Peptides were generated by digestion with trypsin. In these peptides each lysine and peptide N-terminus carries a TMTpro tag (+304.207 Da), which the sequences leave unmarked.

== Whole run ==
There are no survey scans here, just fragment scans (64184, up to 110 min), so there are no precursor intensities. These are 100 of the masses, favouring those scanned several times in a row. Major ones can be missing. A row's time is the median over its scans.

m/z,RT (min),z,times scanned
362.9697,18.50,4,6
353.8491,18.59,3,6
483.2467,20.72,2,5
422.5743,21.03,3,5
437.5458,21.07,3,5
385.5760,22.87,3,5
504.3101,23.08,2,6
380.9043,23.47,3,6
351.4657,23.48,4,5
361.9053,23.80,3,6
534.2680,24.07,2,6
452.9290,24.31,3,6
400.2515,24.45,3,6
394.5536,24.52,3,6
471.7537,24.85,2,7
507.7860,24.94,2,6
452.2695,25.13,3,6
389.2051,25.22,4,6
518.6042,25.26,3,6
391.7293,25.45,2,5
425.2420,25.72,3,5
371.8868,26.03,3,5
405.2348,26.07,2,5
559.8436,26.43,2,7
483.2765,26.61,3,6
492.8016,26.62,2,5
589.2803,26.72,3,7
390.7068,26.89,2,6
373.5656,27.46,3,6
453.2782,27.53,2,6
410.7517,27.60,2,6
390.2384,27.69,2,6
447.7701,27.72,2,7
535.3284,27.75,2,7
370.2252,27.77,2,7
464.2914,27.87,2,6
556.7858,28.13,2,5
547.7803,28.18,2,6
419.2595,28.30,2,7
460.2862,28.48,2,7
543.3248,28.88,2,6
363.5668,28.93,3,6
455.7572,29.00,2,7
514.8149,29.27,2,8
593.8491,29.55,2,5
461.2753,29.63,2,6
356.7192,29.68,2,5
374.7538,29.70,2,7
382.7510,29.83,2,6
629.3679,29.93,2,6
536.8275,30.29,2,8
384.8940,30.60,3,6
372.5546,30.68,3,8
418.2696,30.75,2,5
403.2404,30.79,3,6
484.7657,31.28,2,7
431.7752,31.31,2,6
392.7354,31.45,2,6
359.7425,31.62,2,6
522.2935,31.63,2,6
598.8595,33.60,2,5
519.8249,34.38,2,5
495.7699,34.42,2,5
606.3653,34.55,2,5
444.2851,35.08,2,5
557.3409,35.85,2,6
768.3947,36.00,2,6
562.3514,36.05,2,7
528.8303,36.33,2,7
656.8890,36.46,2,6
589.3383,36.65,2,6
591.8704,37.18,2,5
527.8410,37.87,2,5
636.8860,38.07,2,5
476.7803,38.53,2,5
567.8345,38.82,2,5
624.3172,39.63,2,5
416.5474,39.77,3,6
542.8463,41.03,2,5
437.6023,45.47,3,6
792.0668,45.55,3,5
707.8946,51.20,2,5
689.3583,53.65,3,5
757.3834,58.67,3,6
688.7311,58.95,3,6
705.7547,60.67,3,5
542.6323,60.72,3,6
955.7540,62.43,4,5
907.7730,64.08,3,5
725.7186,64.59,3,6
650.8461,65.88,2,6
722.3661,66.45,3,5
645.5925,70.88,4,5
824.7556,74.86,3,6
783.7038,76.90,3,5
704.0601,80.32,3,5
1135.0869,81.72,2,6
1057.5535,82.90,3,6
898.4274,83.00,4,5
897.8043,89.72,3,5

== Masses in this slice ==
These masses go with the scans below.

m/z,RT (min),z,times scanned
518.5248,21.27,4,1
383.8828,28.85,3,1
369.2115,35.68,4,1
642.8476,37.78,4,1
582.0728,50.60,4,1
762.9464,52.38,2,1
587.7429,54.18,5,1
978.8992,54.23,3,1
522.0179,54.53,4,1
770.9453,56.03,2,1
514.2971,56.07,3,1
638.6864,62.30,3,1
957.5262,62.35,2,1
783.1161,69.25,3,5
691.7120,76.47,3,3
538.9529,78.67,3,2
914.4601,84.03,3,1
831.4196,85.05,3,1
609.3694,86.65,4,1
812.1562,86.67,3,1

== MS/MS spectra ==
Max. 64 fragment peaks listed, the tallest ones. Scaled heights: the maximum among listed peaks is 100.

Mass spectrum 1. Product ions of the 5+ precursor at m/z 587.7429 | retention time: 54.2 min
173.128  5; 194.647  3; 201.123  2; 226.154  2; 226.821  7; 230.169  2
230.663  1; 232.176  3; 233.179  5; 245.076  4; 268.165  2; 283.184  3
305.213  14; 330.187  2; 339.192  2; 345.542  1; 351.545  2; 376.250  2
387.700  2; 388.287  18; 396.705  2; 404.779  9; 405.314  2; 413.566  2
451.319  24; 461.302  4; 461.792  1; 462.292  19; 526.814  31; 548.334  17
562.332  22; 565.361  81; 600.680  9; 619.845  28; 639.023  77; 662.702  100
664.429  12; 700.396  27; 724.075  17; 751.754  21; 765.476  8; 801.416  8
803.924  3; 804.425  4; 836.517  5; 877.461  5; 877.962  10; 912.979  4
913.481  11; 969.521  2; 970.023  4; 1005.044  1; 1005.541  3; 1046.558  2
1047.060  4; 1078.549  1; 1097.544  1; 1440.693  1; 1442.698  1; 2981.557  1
Ion assignments:
y1 +K 451.319
y2 +N 565.361
y2++ 283.184
y3 +V 664.429
y4 +T 765.476
y5 +A 836.517
b1 +A 376.250
b2++ +K 404.779
b3++ +D 462.292
b4++ +E 526.814
b5++ +A 562.332
b6++ +D 619.845
b8+++ +EK 600.680
b9+++ +D 639.023
b10+++ +A 662.702
b11+++ +I 700.396
b12+++ +A 724.075
y2-NH3 548.334
internal TV-CO 173.128
internal TV 201.123
internal DE 245.076
tag ion 305.213
Ranked matches:
1. AKDEADEKDAIATVNK (prob. 0.99)

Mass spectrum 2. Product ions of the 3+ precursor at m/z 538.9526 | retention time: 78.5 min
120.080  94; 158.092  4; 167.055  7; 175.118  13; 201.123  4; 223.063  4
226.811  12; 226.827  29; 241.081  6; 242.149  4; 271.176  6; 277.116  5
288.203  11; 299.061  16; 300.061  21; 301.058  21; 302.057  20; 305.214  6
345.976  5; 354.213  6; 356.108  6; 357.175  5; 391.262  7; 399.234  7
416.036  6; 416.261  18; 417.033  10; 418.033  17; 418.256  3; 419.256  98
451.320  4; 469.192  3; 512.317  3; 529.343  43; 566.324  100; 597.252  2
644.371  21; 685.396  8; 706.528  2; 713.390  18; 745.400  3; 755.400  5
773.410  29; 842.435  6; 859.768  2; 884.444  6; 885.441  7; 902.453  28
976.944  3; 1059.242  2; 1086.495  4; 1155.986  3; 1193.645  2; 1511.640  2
Ion assignments:
y1 +R 175.118
y2 +I 288.203
y3 +Q 416.261
y4 +L 529.343
y5 +D 644.371
y6 +E 773.410
y7 +E 902.453
b1 +N 419.256
b2 +F 566.324
b3 +F 713.390
b4 +E 842.435
b6 +ED 1086.495
y1-NH3 158.092
y2-NH3 271.176
y3-NH3 399.234
y4-NH3 512.317
y6-H2O 755.400
y7-H2O 884.444
a1 391.262
a3 685.396
internal LQ 242.149
internal FE 277.116
internal DLQ 357.175
imm(F) 120.080
tag ion 305.214
Ranked matches:
1. NFFEEDLQIR (prob. 0.99)

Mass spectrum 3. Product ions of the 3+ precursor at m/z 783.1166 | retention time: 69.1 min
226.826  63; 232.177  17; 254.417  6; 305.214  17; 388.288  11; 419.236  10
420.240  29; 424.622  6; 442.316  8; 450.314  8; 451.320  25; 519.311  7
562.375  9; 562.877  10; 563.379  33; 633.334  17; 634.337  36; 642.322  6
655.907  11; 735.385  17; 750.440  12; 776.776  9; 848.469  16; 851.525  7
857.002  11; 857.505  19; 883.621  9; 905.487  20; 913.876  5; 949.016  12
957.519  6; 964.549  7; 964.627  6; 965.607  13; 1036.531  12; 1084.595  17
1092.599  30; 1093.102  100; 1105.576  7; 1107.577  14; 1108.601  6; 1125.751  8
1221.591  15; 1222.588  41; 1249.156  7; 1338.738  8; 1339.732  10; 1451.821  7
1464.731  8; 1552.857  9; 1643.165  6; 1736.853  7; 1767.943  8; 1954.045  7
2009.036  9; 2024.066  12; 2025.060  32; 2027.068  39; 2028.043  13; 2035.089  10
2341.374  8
Ion assignments:
y1 +K 451.320
y2 +K 883.621
y2++ 442.316
y4 +IE 1125.751
y4++ 563.379
y8++ 750.440
y10++ +TL 857.505
y12++ +VD 964.549
b1 +D 420.240
b2 +V 519.311
b3 +D 634.337
b4 +T 735.385
b5 +L 848.469
b6 +G 905.487
b7 +M 1036.531
b8 +A 1107.577
b9 +D 1222.588
b11 +IE 1464.731
b12++ +K 949.016
tag ion 305.214
Ranked matches:
1. DVDTLGMADIEKK (prob. 0.99)

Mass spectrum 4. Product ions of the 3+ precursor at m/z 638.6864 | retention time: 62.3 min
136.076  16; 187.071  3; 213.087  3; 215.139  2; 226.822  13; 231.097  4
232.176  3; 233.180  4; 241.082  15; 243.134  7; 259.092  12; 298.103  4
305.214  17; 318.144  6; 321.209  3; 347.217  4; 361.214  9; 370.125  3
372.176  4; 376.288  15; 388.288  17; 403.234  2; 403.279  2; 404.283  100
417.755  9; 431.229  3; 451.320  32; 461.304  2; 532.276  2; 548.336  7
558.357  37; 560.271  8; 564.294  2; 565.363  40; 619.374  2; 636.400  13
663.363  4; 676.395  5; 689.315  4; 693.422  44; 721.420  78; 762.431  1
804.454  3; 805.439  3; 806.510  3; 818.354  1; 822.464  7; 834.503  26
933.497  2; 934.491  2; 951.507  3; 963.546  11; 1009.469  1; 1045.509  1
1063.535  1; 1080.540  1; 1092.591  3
Ion assignments:
y1 +K 451.320
y2 +N 565.363
y3 +A 636.400
y4 +G 693.422
y4++ 347.217
y5 +E 822.464
y6 +E 951.507
y7 +E 1080.540
b1 +V 404.283
b3 +PG 558.357
b4 +Y 721.420
b5 +L 834.503
b6 +E 963.546
b7 +E 1092.591
y2-NH3 548.336
y3-NH3 619.374
y4-NH3 676.395
y5-H2O 804.454
y5-NH3 805.439
y6-H2O 933.497
a1 376.288
a5 806.510
internal EG 187.071
internal LE-CO 215.139
internal EE-CO 231.097
internal EE-H2O 241.082
internal LE 243.134
internal EE 259.092
internal PGY 318.144
internal LEE 372.176
internal PGYL 431.229
internal PGYLE 560.271
internal PGYLEE 689.315
imm(Y) 136.076
tag ion 305.214
Ranked matches:
1. VPGYLEEEGANK (prob. 0.99)

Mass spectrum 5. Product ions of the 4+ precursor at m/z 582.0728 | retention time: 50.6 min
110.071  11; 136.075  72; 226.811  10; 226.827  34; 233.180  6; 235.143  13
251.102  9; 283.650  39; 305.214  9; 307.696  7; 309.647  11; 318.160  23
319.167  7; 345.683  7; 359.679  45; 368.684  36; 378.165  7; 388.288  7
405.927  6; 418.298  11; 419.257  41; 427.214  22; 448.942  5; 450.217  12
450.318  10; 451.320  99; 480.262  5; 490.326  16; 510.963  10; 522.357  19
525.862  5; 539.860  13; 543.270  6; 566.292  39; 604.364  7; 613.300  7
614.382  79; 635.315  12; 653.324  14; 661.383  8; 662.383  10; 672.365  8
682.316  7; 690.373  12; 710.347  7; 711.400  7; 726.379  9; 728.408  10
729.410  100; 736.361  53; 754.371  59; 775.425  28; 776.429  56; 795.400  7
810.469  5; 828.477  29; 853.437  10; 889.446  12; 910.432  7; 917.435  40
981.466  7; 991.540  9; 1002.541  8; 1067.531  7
Ion assignments:
y5 682.316
y6 +L 795.400
y8 +GE 981.466
b3++ +ELK 490.326
b4++ +V 539.860
b5+++ +H 405.927
b6+++ +E 448.942
b8+++ +GE 510.963
imm(H) 110.071
imm(Y) 136.075
tag ion 305.214
Ranked matches:
1. ELKVHEGELYNETR (prob. 0.90)
Further peaks fit a co-eluting peptide: NM[Oxidation]STYVDYK, charge 3, m/z 582.31; its peaks: y1 451.320, b2 566.292, y2 614.382, b3 653.324, y3 729.410, b4 754.371, y4 828.477, b5 917.435, y5 991.540

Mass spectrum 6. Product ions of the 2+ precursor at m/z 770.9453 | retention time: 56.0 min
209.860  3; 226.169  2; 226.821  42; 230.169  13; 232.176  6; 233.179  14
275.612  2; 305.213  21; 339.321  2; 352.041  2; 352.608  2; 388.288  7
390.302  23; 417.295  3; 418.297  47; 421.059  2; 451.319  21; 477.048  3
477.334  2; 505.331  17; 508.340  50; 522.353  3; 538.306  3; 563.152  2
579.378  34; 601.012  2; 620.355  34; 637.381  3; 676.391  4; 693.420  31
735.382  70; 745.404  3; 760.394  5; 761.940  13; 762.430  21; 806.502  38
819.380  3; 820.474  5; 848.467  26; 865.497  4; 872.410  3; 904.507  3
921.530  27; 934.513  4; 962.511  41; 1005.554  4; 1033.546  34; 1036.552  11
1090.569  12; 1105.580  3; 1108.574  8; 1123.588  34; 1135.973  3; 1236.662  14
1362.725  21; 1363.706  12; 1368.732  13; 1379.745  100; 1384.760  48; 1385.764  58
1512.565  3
Ion assignments:
y1 +K 451.319
y2 +G 508.340
y3 +A 579.378
y4 +N 693.420
y5 +L 806.502
y6 +D 921.530
y7 +D 1036.552
y8 +S 1123.588
b1 +L 418.297
b2 +S 505.331
b3 +D 620.355
b4 +D 735.382
b5 +L 848.467
b6 +N 962.511
b7 +A 1033.546
b8 +G 1090.569
y4-NH3 676.391
y6-NH3 904.507
y8-H2O 1105.580
a1 390.302
a2 477.334
a5 820.474
a6 934.513
a7 1005.554
p-H2O++ 761.940
p-NH3++ 762.430
tag ion 305.213
Ranked matches:
1. LSDDLNAGK (prob. 0.99)

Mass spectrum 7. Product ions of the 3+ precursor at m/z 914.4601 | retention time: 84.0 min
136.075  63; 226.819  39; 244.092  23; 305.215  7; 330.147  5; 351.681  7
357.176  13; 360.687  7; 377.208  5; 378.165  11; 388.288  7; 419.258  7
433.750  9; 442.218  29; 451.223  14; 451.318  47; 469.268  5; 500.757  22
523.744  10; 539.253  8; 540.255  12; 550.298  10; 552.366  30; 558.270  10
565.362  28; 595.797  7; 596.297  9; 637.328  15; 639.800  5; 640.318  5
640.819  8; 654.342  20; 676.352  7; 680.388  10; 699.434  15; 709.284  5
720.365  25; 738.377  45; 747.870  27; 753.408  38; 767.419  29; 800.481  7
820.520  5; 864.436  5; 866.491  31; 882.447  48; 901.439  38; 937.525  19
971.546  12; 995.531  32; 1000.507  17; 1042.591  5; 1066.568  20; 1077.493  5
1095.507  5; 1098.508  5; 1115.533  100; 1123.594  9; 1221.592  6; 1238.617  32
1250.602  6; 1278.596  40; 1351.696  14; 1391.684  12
Ion assignments:
y1 +K 451.318
y2 +N 565.362
y3 +D 680.388
y4 +S 767.419
y5 +D 882.447
y6 +I 995.531
y7 +Q 1123.594
b1 +N 419.258
b2 +M 550.298
b3 +S 637.328
b4 +T 738.377
b5 +Y 901.439
b6 +V 1000.507
b7 +D 1115.533
b8 +Y 1278.596
b9 +I 1391.684
y5-H2O 864.436
b4-H2O 720.365
b7-NH3 1098.508
a8 1250.602
internal QID 357.176
internal YVD 378.165
imm(Y) 136.075
tag ion 305.215
Ranked matches:
1. NMSTYVDYIINQIDSDNK (prob. 0.90)

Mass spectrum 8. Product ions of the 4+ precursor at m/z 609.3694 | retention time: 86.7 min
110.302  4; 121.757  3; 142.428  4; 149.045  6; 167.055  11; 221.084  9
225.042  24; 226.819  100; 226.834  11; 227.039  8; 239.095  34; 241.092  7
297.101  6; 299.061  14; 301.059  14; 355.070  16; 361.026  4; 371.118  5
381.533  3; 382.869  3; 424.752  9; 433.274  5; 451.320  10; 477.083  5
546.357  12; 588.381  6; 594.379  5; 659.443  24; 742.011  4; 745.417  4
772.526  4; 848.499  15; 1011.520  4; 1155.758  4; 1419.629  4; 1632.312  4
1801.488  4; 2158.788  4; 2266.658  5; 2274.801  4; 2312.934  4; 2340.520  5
Ion assignments:
y1 +K 451.320
y2 +H 588.381
y4 +PY 848.499
y4++ 424.752
y7++ +LIL 594.379
b1 +Q 433.274
b2 +L 546.357
b3 +L 659.443
b4 +I 772.526
Ranked matches:
1. QLLISDTATLILPYHK (prob. 0.65)
2. QLLISDTATIILPYHK (prob. 0.35)

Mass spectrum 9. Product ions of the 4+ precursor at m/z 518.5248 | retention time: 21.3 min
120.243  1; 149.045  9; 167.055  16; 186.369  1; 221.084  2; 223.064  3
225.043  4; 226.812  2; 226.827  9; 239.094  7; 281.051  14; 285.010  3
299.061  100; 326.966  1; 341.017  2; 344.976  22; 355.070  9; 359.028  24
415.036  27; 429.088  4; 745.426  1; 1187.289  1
Ion assignments: no ion series assigned
Ranked matches: not identified

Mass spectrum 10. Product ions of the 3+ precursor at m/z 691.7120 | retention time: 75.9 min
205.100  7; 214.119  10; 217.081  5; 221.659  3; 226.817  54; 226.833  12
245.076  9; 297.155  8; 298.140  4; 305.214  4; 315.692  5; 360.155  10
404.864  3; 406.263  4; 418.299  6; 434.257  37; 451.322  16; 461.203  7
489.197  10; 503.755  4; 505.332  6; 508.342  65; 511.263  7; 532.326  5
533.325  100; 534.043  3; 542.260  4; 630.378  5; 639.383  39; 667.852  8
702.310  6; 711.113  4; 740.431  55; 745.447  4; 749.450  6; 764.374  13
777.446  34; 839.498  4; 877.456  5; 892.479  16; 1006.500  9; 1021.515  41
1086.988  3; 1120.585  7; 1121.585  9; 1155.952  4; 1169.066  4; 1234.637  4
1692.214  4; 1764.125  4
Ion assignments:
y1 +K 451.322
y2 +G 508.342
y3 +M 639.383
y4 +T 740.431
y5 +V 839.498
b1 +E 434.257
b2 +V 533.325
b3 +P 630.378
b4 +F 777.446
b5 +N[Deamidated] 892.479
b6 +E 1021.515
b7 +V 1120.585
b8 +N 1234.637
a1 406.263
a2 505.332
a4 749.450
internal VN 214.119
internal N[Deamidated]E-CO 217.081
internal N[Deamidated]E 245.076
internal PFN[Deamidated] 360.155
internal PFN[Deamidated]E 489.197
internal PFN[Deamidated]EVN 702.310
tag ion 305.214
b7 iso1 1121.585
Ranked matches:
1. EVPFN[Deamidated]EVNVTMGK (prob. 0.99)

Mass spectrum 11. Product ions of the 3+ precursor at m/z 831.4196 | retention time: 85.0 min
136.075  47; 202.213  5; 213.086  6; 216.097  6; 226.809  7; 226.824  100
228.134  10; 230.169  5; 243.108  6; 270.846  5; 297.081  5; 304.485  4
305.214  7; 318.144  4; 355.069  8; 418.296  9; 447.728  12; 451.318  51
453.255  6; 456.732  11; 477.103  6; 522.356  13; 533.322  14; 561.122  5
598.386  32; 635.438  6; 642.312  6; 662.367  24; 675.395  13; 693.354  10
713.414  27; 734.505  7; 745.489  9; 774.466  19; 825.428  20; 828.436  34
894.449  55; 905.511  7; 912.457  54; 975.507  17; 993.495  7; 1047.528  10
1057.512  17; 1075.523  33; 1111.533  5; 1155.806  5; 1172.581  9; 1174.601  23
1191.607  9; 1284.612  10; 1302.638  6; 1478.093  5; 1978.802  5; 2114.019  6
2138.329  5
Ion assignments:
y1 +K 451.318
y2 +F 598.386
y3 +D 713.414
y4 +D 828.436
y5 +F 975.507
b1 +I 418.296
b2 +D 533.322
b3 +E 662.367
b4 +Y 825.428
b5 +S 912.457
b6 +Y 1075.523
b7 +V 1174.601
b8 +Q 1302.638
y7-H2O 1172.581
b5-H2O 894.449
b6-H2O 1057.512
a6 1047.528
internal NT 216.097
internal VQ 228.134
internal QN 243.108
imm(Y) 136.075
tag ion 305.214
Ranked matches:
1. IDEYSYVQNTFDDFK (prob. 0.99)

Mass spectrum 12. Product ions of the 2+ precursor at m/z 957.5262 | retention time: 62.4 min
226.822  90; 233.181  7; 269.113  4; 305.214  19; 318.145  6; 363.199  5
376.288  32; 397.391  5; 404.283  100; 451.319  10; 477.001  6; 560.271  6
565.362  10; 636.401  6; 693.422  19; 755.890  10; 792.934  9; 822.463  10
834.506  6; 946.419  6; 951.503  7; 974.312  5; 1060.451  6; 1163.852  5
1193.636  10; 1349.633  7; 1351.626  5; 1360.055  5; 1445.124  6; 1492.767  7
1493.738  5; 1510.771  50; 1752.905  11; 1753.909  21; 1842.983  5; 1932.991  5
Same neutral mass as scan 4, in a different charge state and at about the same time. Shared peaks include scan 4's b1, b5, y1, y2, y3, y4, y5 and y6.
Ion assignments:
y1 +K 451.319
y2 +N 565.362
y3 +A 636.401
y4 +G 693.422
y5 +E 822.463
y6 +E 951.503
y8 +LE 1193.636
y11 +PGY 1510.771
y11++ 755.890
b1 +V 404.283
b5 834.506
y11-H2O 1492.767
y11-NH3 1493.738
a1 376.288
internal PGY 318.145
internal PGYLE 560.271
tag ion 305.214
Ranked matches:
1. VPGYLEEEGANK (prob. 0.99)

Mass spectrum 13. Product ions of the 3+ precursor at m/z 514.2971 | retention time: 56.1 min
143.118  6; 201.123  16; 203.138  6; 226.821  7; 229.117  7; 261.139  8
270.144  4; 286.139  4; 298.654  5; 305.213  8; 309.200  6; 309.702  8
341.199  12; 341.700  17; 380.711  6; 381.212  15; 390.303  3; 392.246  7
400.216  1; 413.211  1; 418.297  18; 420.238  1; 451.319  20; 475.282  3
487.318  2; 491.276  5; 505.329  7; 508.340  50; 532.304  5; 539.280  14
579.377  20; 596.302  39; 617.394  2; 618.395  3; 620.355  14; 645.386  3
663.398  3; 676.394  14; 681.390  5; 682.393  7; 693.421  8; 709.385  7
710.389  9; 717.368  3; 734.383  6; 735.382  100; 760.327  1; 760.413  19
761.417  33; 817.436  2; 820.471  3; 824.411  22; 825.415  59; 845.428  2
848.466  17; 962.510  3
Same neutral mass as scan 6, in a different charge state and at about the same time. Recurring here: scan 6's b3, b4, b5, b6, y1, y2, y3 and y4.
Ion assignments:
y1 +K 451.319
y2 +G 508.340
y3 +A 579.377
y4 +N 693.421
b1 +L 418.297
b2 +S 505.329
b3 +D 620.355
b4 +D 735.382
b5 +L 848.466
b6 +N 962.510
y4-NH3 676.394
b2-H2O 487.318
b4-H2O 717.368
a1 390.303
a5 820.471
internal DL-CO 201.123
internal DL 229.117
tag ion 305.213
Ranked matches:
1. LSDDLNAGK (prob. 0.99)

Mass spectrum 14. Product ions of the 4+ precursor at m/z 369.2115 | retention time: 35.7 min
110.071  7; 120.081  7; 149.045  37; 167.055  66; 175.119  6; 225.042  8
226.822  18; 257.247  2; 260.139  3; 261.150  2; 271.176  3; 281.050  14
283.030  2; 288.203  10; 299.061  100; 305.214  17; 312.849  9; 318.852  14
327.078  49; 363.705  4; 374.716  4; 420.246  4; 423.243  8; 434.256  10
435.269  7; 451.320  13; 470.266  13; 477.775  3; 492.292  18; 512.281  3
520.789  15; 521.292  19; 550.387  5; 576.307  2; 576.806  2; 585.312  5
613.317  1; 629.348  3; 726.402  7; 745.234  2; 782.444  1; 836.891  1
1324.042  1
Ion assignments:
y1 +R 175.119
y2 +L 288.203
y3 +F 435.269
y4 +G 492.292
y5 +H 629.348
y6 +P 726.402
y6++ 363.705
y8++ +GR 470.266
y9++ +T 520.789
b1 +Q[Deamidated] 434.256
b4++ +TGR 374.716
b5++ +P 423.243
y2-NH3 271.176
y9-NH3++ 512.281
imm(H) 110.071
imm(F) 120.081
tag ion 305.214
y9++ iso1 521.292
Ranked matches:
1. Q[Deamidated]TGRPHGFLR (prob. 0.99)

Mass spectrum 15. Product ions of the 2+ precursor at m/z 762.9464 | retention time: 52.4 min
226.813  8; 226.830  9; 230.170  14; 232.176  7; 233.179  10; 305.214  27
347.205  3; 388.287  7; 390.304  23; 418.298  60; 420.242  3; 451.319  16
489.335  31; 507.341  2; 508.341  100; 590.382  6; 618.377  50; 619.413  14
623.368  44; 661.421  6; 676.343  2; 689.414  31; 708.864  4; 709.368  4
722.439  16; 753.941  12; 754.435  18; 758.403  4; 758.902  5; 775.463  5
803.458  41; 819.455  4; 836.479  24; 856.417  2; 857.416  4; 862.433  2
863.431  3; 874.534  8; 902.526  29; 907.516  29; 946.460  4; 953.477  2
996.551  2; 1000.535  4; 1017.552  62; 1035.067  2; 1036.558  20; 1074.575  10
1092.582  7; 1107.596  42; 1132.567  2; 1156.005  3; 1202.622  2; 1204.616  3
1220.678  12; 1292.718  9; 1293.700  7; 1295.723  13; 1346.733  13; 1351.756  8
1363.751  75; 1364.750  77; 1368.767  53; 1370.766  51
Ion assignments:
y1 +K 451.319
y2 +G 508.341
y3 +D 623.368
y4 +V 722.439
y5 +N 836.479
y6 +A 907.516
y7 +E 1036.558
y8 +A 1107.596
b1 +L 418.298
b2 +A 489.335
b3 +E 618.377
b4 +A 689.414
b5 +N 803.458
b6 +V 902.526
b7 +D 1017.552
b8 +G 1074.575
y5-NH3 819.455
b7-NH3 1000.535
a1 390.304
a3 590.382
a4 661.421
a5 775.463
a6 874.534
p-H2O++ 753.941
p-NH3++ 754.435
tag ion 305.214
Ranked matches:
1. LAEANVDGK (prob. 0.99)

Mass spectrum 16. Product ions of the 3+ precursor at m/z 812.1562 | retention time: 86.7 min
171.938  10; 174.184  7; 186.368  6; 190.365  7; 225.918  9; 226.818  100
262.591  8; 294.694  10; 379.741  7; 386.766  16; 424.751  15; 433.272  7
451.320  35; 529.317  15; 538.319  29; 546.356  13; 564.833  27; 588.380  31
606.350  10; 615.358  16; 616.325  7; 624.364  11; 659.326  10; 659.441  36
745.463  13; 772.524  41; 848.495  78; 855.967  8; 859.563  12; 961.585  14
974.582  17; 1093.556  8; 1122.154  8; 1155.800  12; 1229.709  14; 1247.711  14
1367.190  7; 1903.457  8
Ion assignments:
y1 +K 451.320
y2 +H 588.380
y2++ 294.694
y4 +PY 848.495
y4++ 424.751
y5 +L 961.585
b1 +Q 433.272
b2 +L 546.356
b3 +L 659.441
b4 +I 772.524
b5 +S 859.563
b6 +D 974.582
b9 +TAT 1247.711
y6-NH3++ 529.317
b9-H2O 1229.709
Ranked matches:
1. QLLISDTATLILPYHK (prob. 0.65)
2. QLLISDTATIILPYHK (prob. 0.35)

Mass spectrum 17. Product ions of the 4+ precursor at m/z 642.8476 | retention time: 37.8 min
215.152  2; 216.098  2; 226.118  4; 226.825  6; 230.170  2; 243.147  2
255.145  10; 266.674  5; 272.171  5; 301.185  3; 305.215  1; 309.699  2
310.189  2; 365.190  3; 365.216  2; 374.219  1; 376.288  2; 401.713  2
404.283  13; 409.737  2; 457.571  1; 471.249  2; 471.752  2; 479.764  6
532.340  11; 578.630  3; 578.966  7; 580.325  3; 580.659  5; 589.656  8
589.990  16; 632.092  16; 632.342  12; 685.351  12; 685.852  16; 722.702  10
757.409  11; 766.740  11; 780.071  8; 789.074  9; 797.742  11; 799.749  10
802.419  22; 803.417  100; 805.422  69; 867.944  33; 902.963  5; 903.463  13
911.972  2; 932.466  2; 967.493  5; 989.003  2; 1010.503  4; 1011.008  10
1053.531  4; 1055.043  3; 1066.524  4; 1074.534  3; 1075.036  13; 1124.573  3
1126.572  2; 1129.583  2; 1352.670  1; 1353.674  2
Ion assignments:
y2 +PR 272.171
y8 802.419
y8++ 401.713
y9++ +R 479.764
y13++ 685.351
b1 +V 404.283
b2 +Q 532.340
b13+++ 589.656
y2-NH3 255.145
y9-NH3++ 471.249
y11-H2O 1126.572
y13-NH3 1352.670
y17-NH3++ 902.963
y19-NH3++ 1010.503
y20-NH3++ 1074.534
a1 376.288
tag ion 305.215
y9-NH3++ iso1 471.752
b13+++ iso1 589.990
y13++ iso1 685.852
Ranked matches:
1. VQSQAPQRPQGERPAGGFTPR (prob. 0.90)

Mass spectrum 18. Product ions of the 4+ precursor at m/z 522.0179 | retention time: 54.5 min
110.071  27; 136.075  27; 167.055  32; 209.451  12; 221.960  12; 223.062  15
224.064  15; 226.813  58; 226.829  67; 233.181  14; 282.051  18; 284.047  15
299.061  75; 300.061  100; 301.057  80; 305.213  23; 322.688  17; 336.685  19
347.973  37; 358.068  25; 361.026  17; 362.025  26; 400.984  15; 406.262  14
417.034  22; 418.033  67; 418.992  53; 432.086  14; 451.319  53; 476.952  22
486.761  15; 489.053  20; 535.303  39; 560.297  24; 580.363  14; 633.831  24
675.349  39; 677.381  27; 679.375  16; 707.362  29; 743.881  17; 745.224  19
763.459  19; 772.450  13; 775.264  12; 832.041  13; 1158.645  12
Ion assignments:
y9++ 486.761
y10++ +F 560.297
y11++ +F 633.831
b1 +T 406.262
b2 +E 535.303
b3++ +H 336.685
imm(H) 110.071
tag ion 305.213
Ranked matches:
1. TEHM[Oxidation]FFGADRIDAVR (prob. 0.90)

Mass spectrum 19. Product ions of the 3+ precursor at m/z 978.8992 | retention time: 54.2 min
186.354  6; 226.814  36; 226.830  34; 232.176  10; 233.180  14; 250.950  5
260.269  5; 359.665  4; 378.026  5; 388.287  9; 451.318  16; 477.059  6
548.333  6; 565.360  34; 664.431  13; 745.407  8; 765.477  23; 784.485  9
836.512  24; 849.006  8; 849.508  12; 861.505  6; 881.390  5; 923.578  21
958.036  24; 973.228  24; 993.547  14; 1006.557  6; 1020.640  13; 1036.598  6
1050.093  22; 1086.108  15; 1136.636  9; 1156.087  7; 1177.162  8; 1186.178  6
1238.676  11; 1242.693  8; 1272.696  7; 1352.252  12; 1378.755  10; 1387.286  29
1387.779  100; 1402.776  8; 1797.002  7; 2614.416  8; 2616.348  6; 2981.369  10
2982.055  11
The same neutral mass as scan 1, at another charge and at about the same time. The peaks in common include that scan's y1, y2, y3, y4 and y5.
Ion assignments:
y1 +K 451.318
y2 +N 565.360
y3 +V 664.431
y4 +T 765.477
y5 +A 836.512
y7 +AI 1020.640
y9++ +KD 784.485
y10++ +E 849.006
y13++ +EAD 1006.557
b3 +AKD 923.578
b6 +EAD 1238.676
b9++ +EKD 958.036
b10++ +A 993.547
b11++ +I 1050.093
b15++ 1242.693
y2-NH3 548.333
b14-NH3++ 1177.162
p-NH3+++ 973.228
y10++ iso1 849.508
Ranked matches:
1. AKDEADEKDAIATVNK (prob. 0.99)

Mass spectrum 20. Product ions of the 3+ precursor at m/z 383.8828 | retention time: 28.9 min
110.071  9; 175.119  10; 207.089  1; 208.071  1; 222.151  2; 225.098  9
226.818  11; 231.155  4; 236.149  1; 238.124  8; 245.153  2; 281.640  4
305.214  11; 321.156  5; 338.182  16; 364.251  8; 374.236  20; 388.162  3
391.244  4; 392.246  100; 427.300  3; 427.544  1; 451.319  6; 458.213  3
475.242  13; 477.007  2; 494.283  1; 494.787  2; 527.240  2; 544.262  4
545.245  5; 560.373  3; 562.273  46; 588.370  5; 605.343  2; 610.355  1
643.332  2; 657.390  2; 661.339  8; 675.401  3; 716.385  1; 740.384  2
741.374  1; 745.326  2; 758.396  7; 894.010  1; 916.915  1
Ion assignments:
y1 +R 175.119
y2 +Y 338.182
y3 +H 475.242
y3++ 238.124
y4 +S 562.273
y4++ 281.640
y5 +V 661.339
y6 +P 758.396
b1 +S 392.246
b3 +PV 588.370
b4 +S 675.401
y2-NH3 321.156
y3-NH3 458.213
y4-H2O 544.262
y4-NH3 545.245
y5-H2O 643.332
y6-H2O 740.384
y6-NH3 741.374
b4-H2O 657.390
a1 364.251
a3 560.373
internal SH-H2O 207.089
internal SH 225.098
internal SHY 388.162
imm(H) 110.071
tag ion 305.214
Ranked matches:
1. SPVSHYR (prob. 0.99)

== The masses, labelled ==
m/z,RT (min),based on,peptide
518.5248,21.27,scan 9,unlabelled
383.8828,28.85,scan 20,SPVSHYR
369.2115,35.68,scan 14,Q[Deamidated]TGRPHGFLR
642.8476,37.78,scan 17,VQSQAPQRPQGERPAGGFTPR
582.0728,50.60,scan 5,ELKVHEGELYNETR
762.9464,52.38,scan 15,LAEANVDGK
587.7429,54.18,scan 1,AKDEADEKDAIATVNK
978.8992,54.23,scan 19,AKDEADEKDAIATVNK
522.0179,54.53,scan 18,TEHM[Oxidation]FFGADRIDAVR
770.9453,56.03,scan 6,LSDDLNAGK
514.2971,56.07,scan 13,LSDDLNAGK
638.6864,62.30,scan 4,VPGYLEEEGANK
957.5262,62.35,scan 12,VPGYLEEEGANK
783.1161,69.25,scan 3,DVDTLGMADIEKK
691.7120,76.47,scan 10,EVPFN[Deamidated]EVNVTMGK
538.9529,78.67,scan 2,NFFEEDLQIR
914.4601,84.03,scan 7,NMSTYVDYIINQIDSDNK
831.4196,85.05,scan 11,IDEYSYVQNTFDDFK
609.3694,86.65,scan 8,QLLISDTATLILPYHK (I or L uncertain)
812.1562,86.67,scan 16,QLLISDTATLILPYHK (I or L uncertain)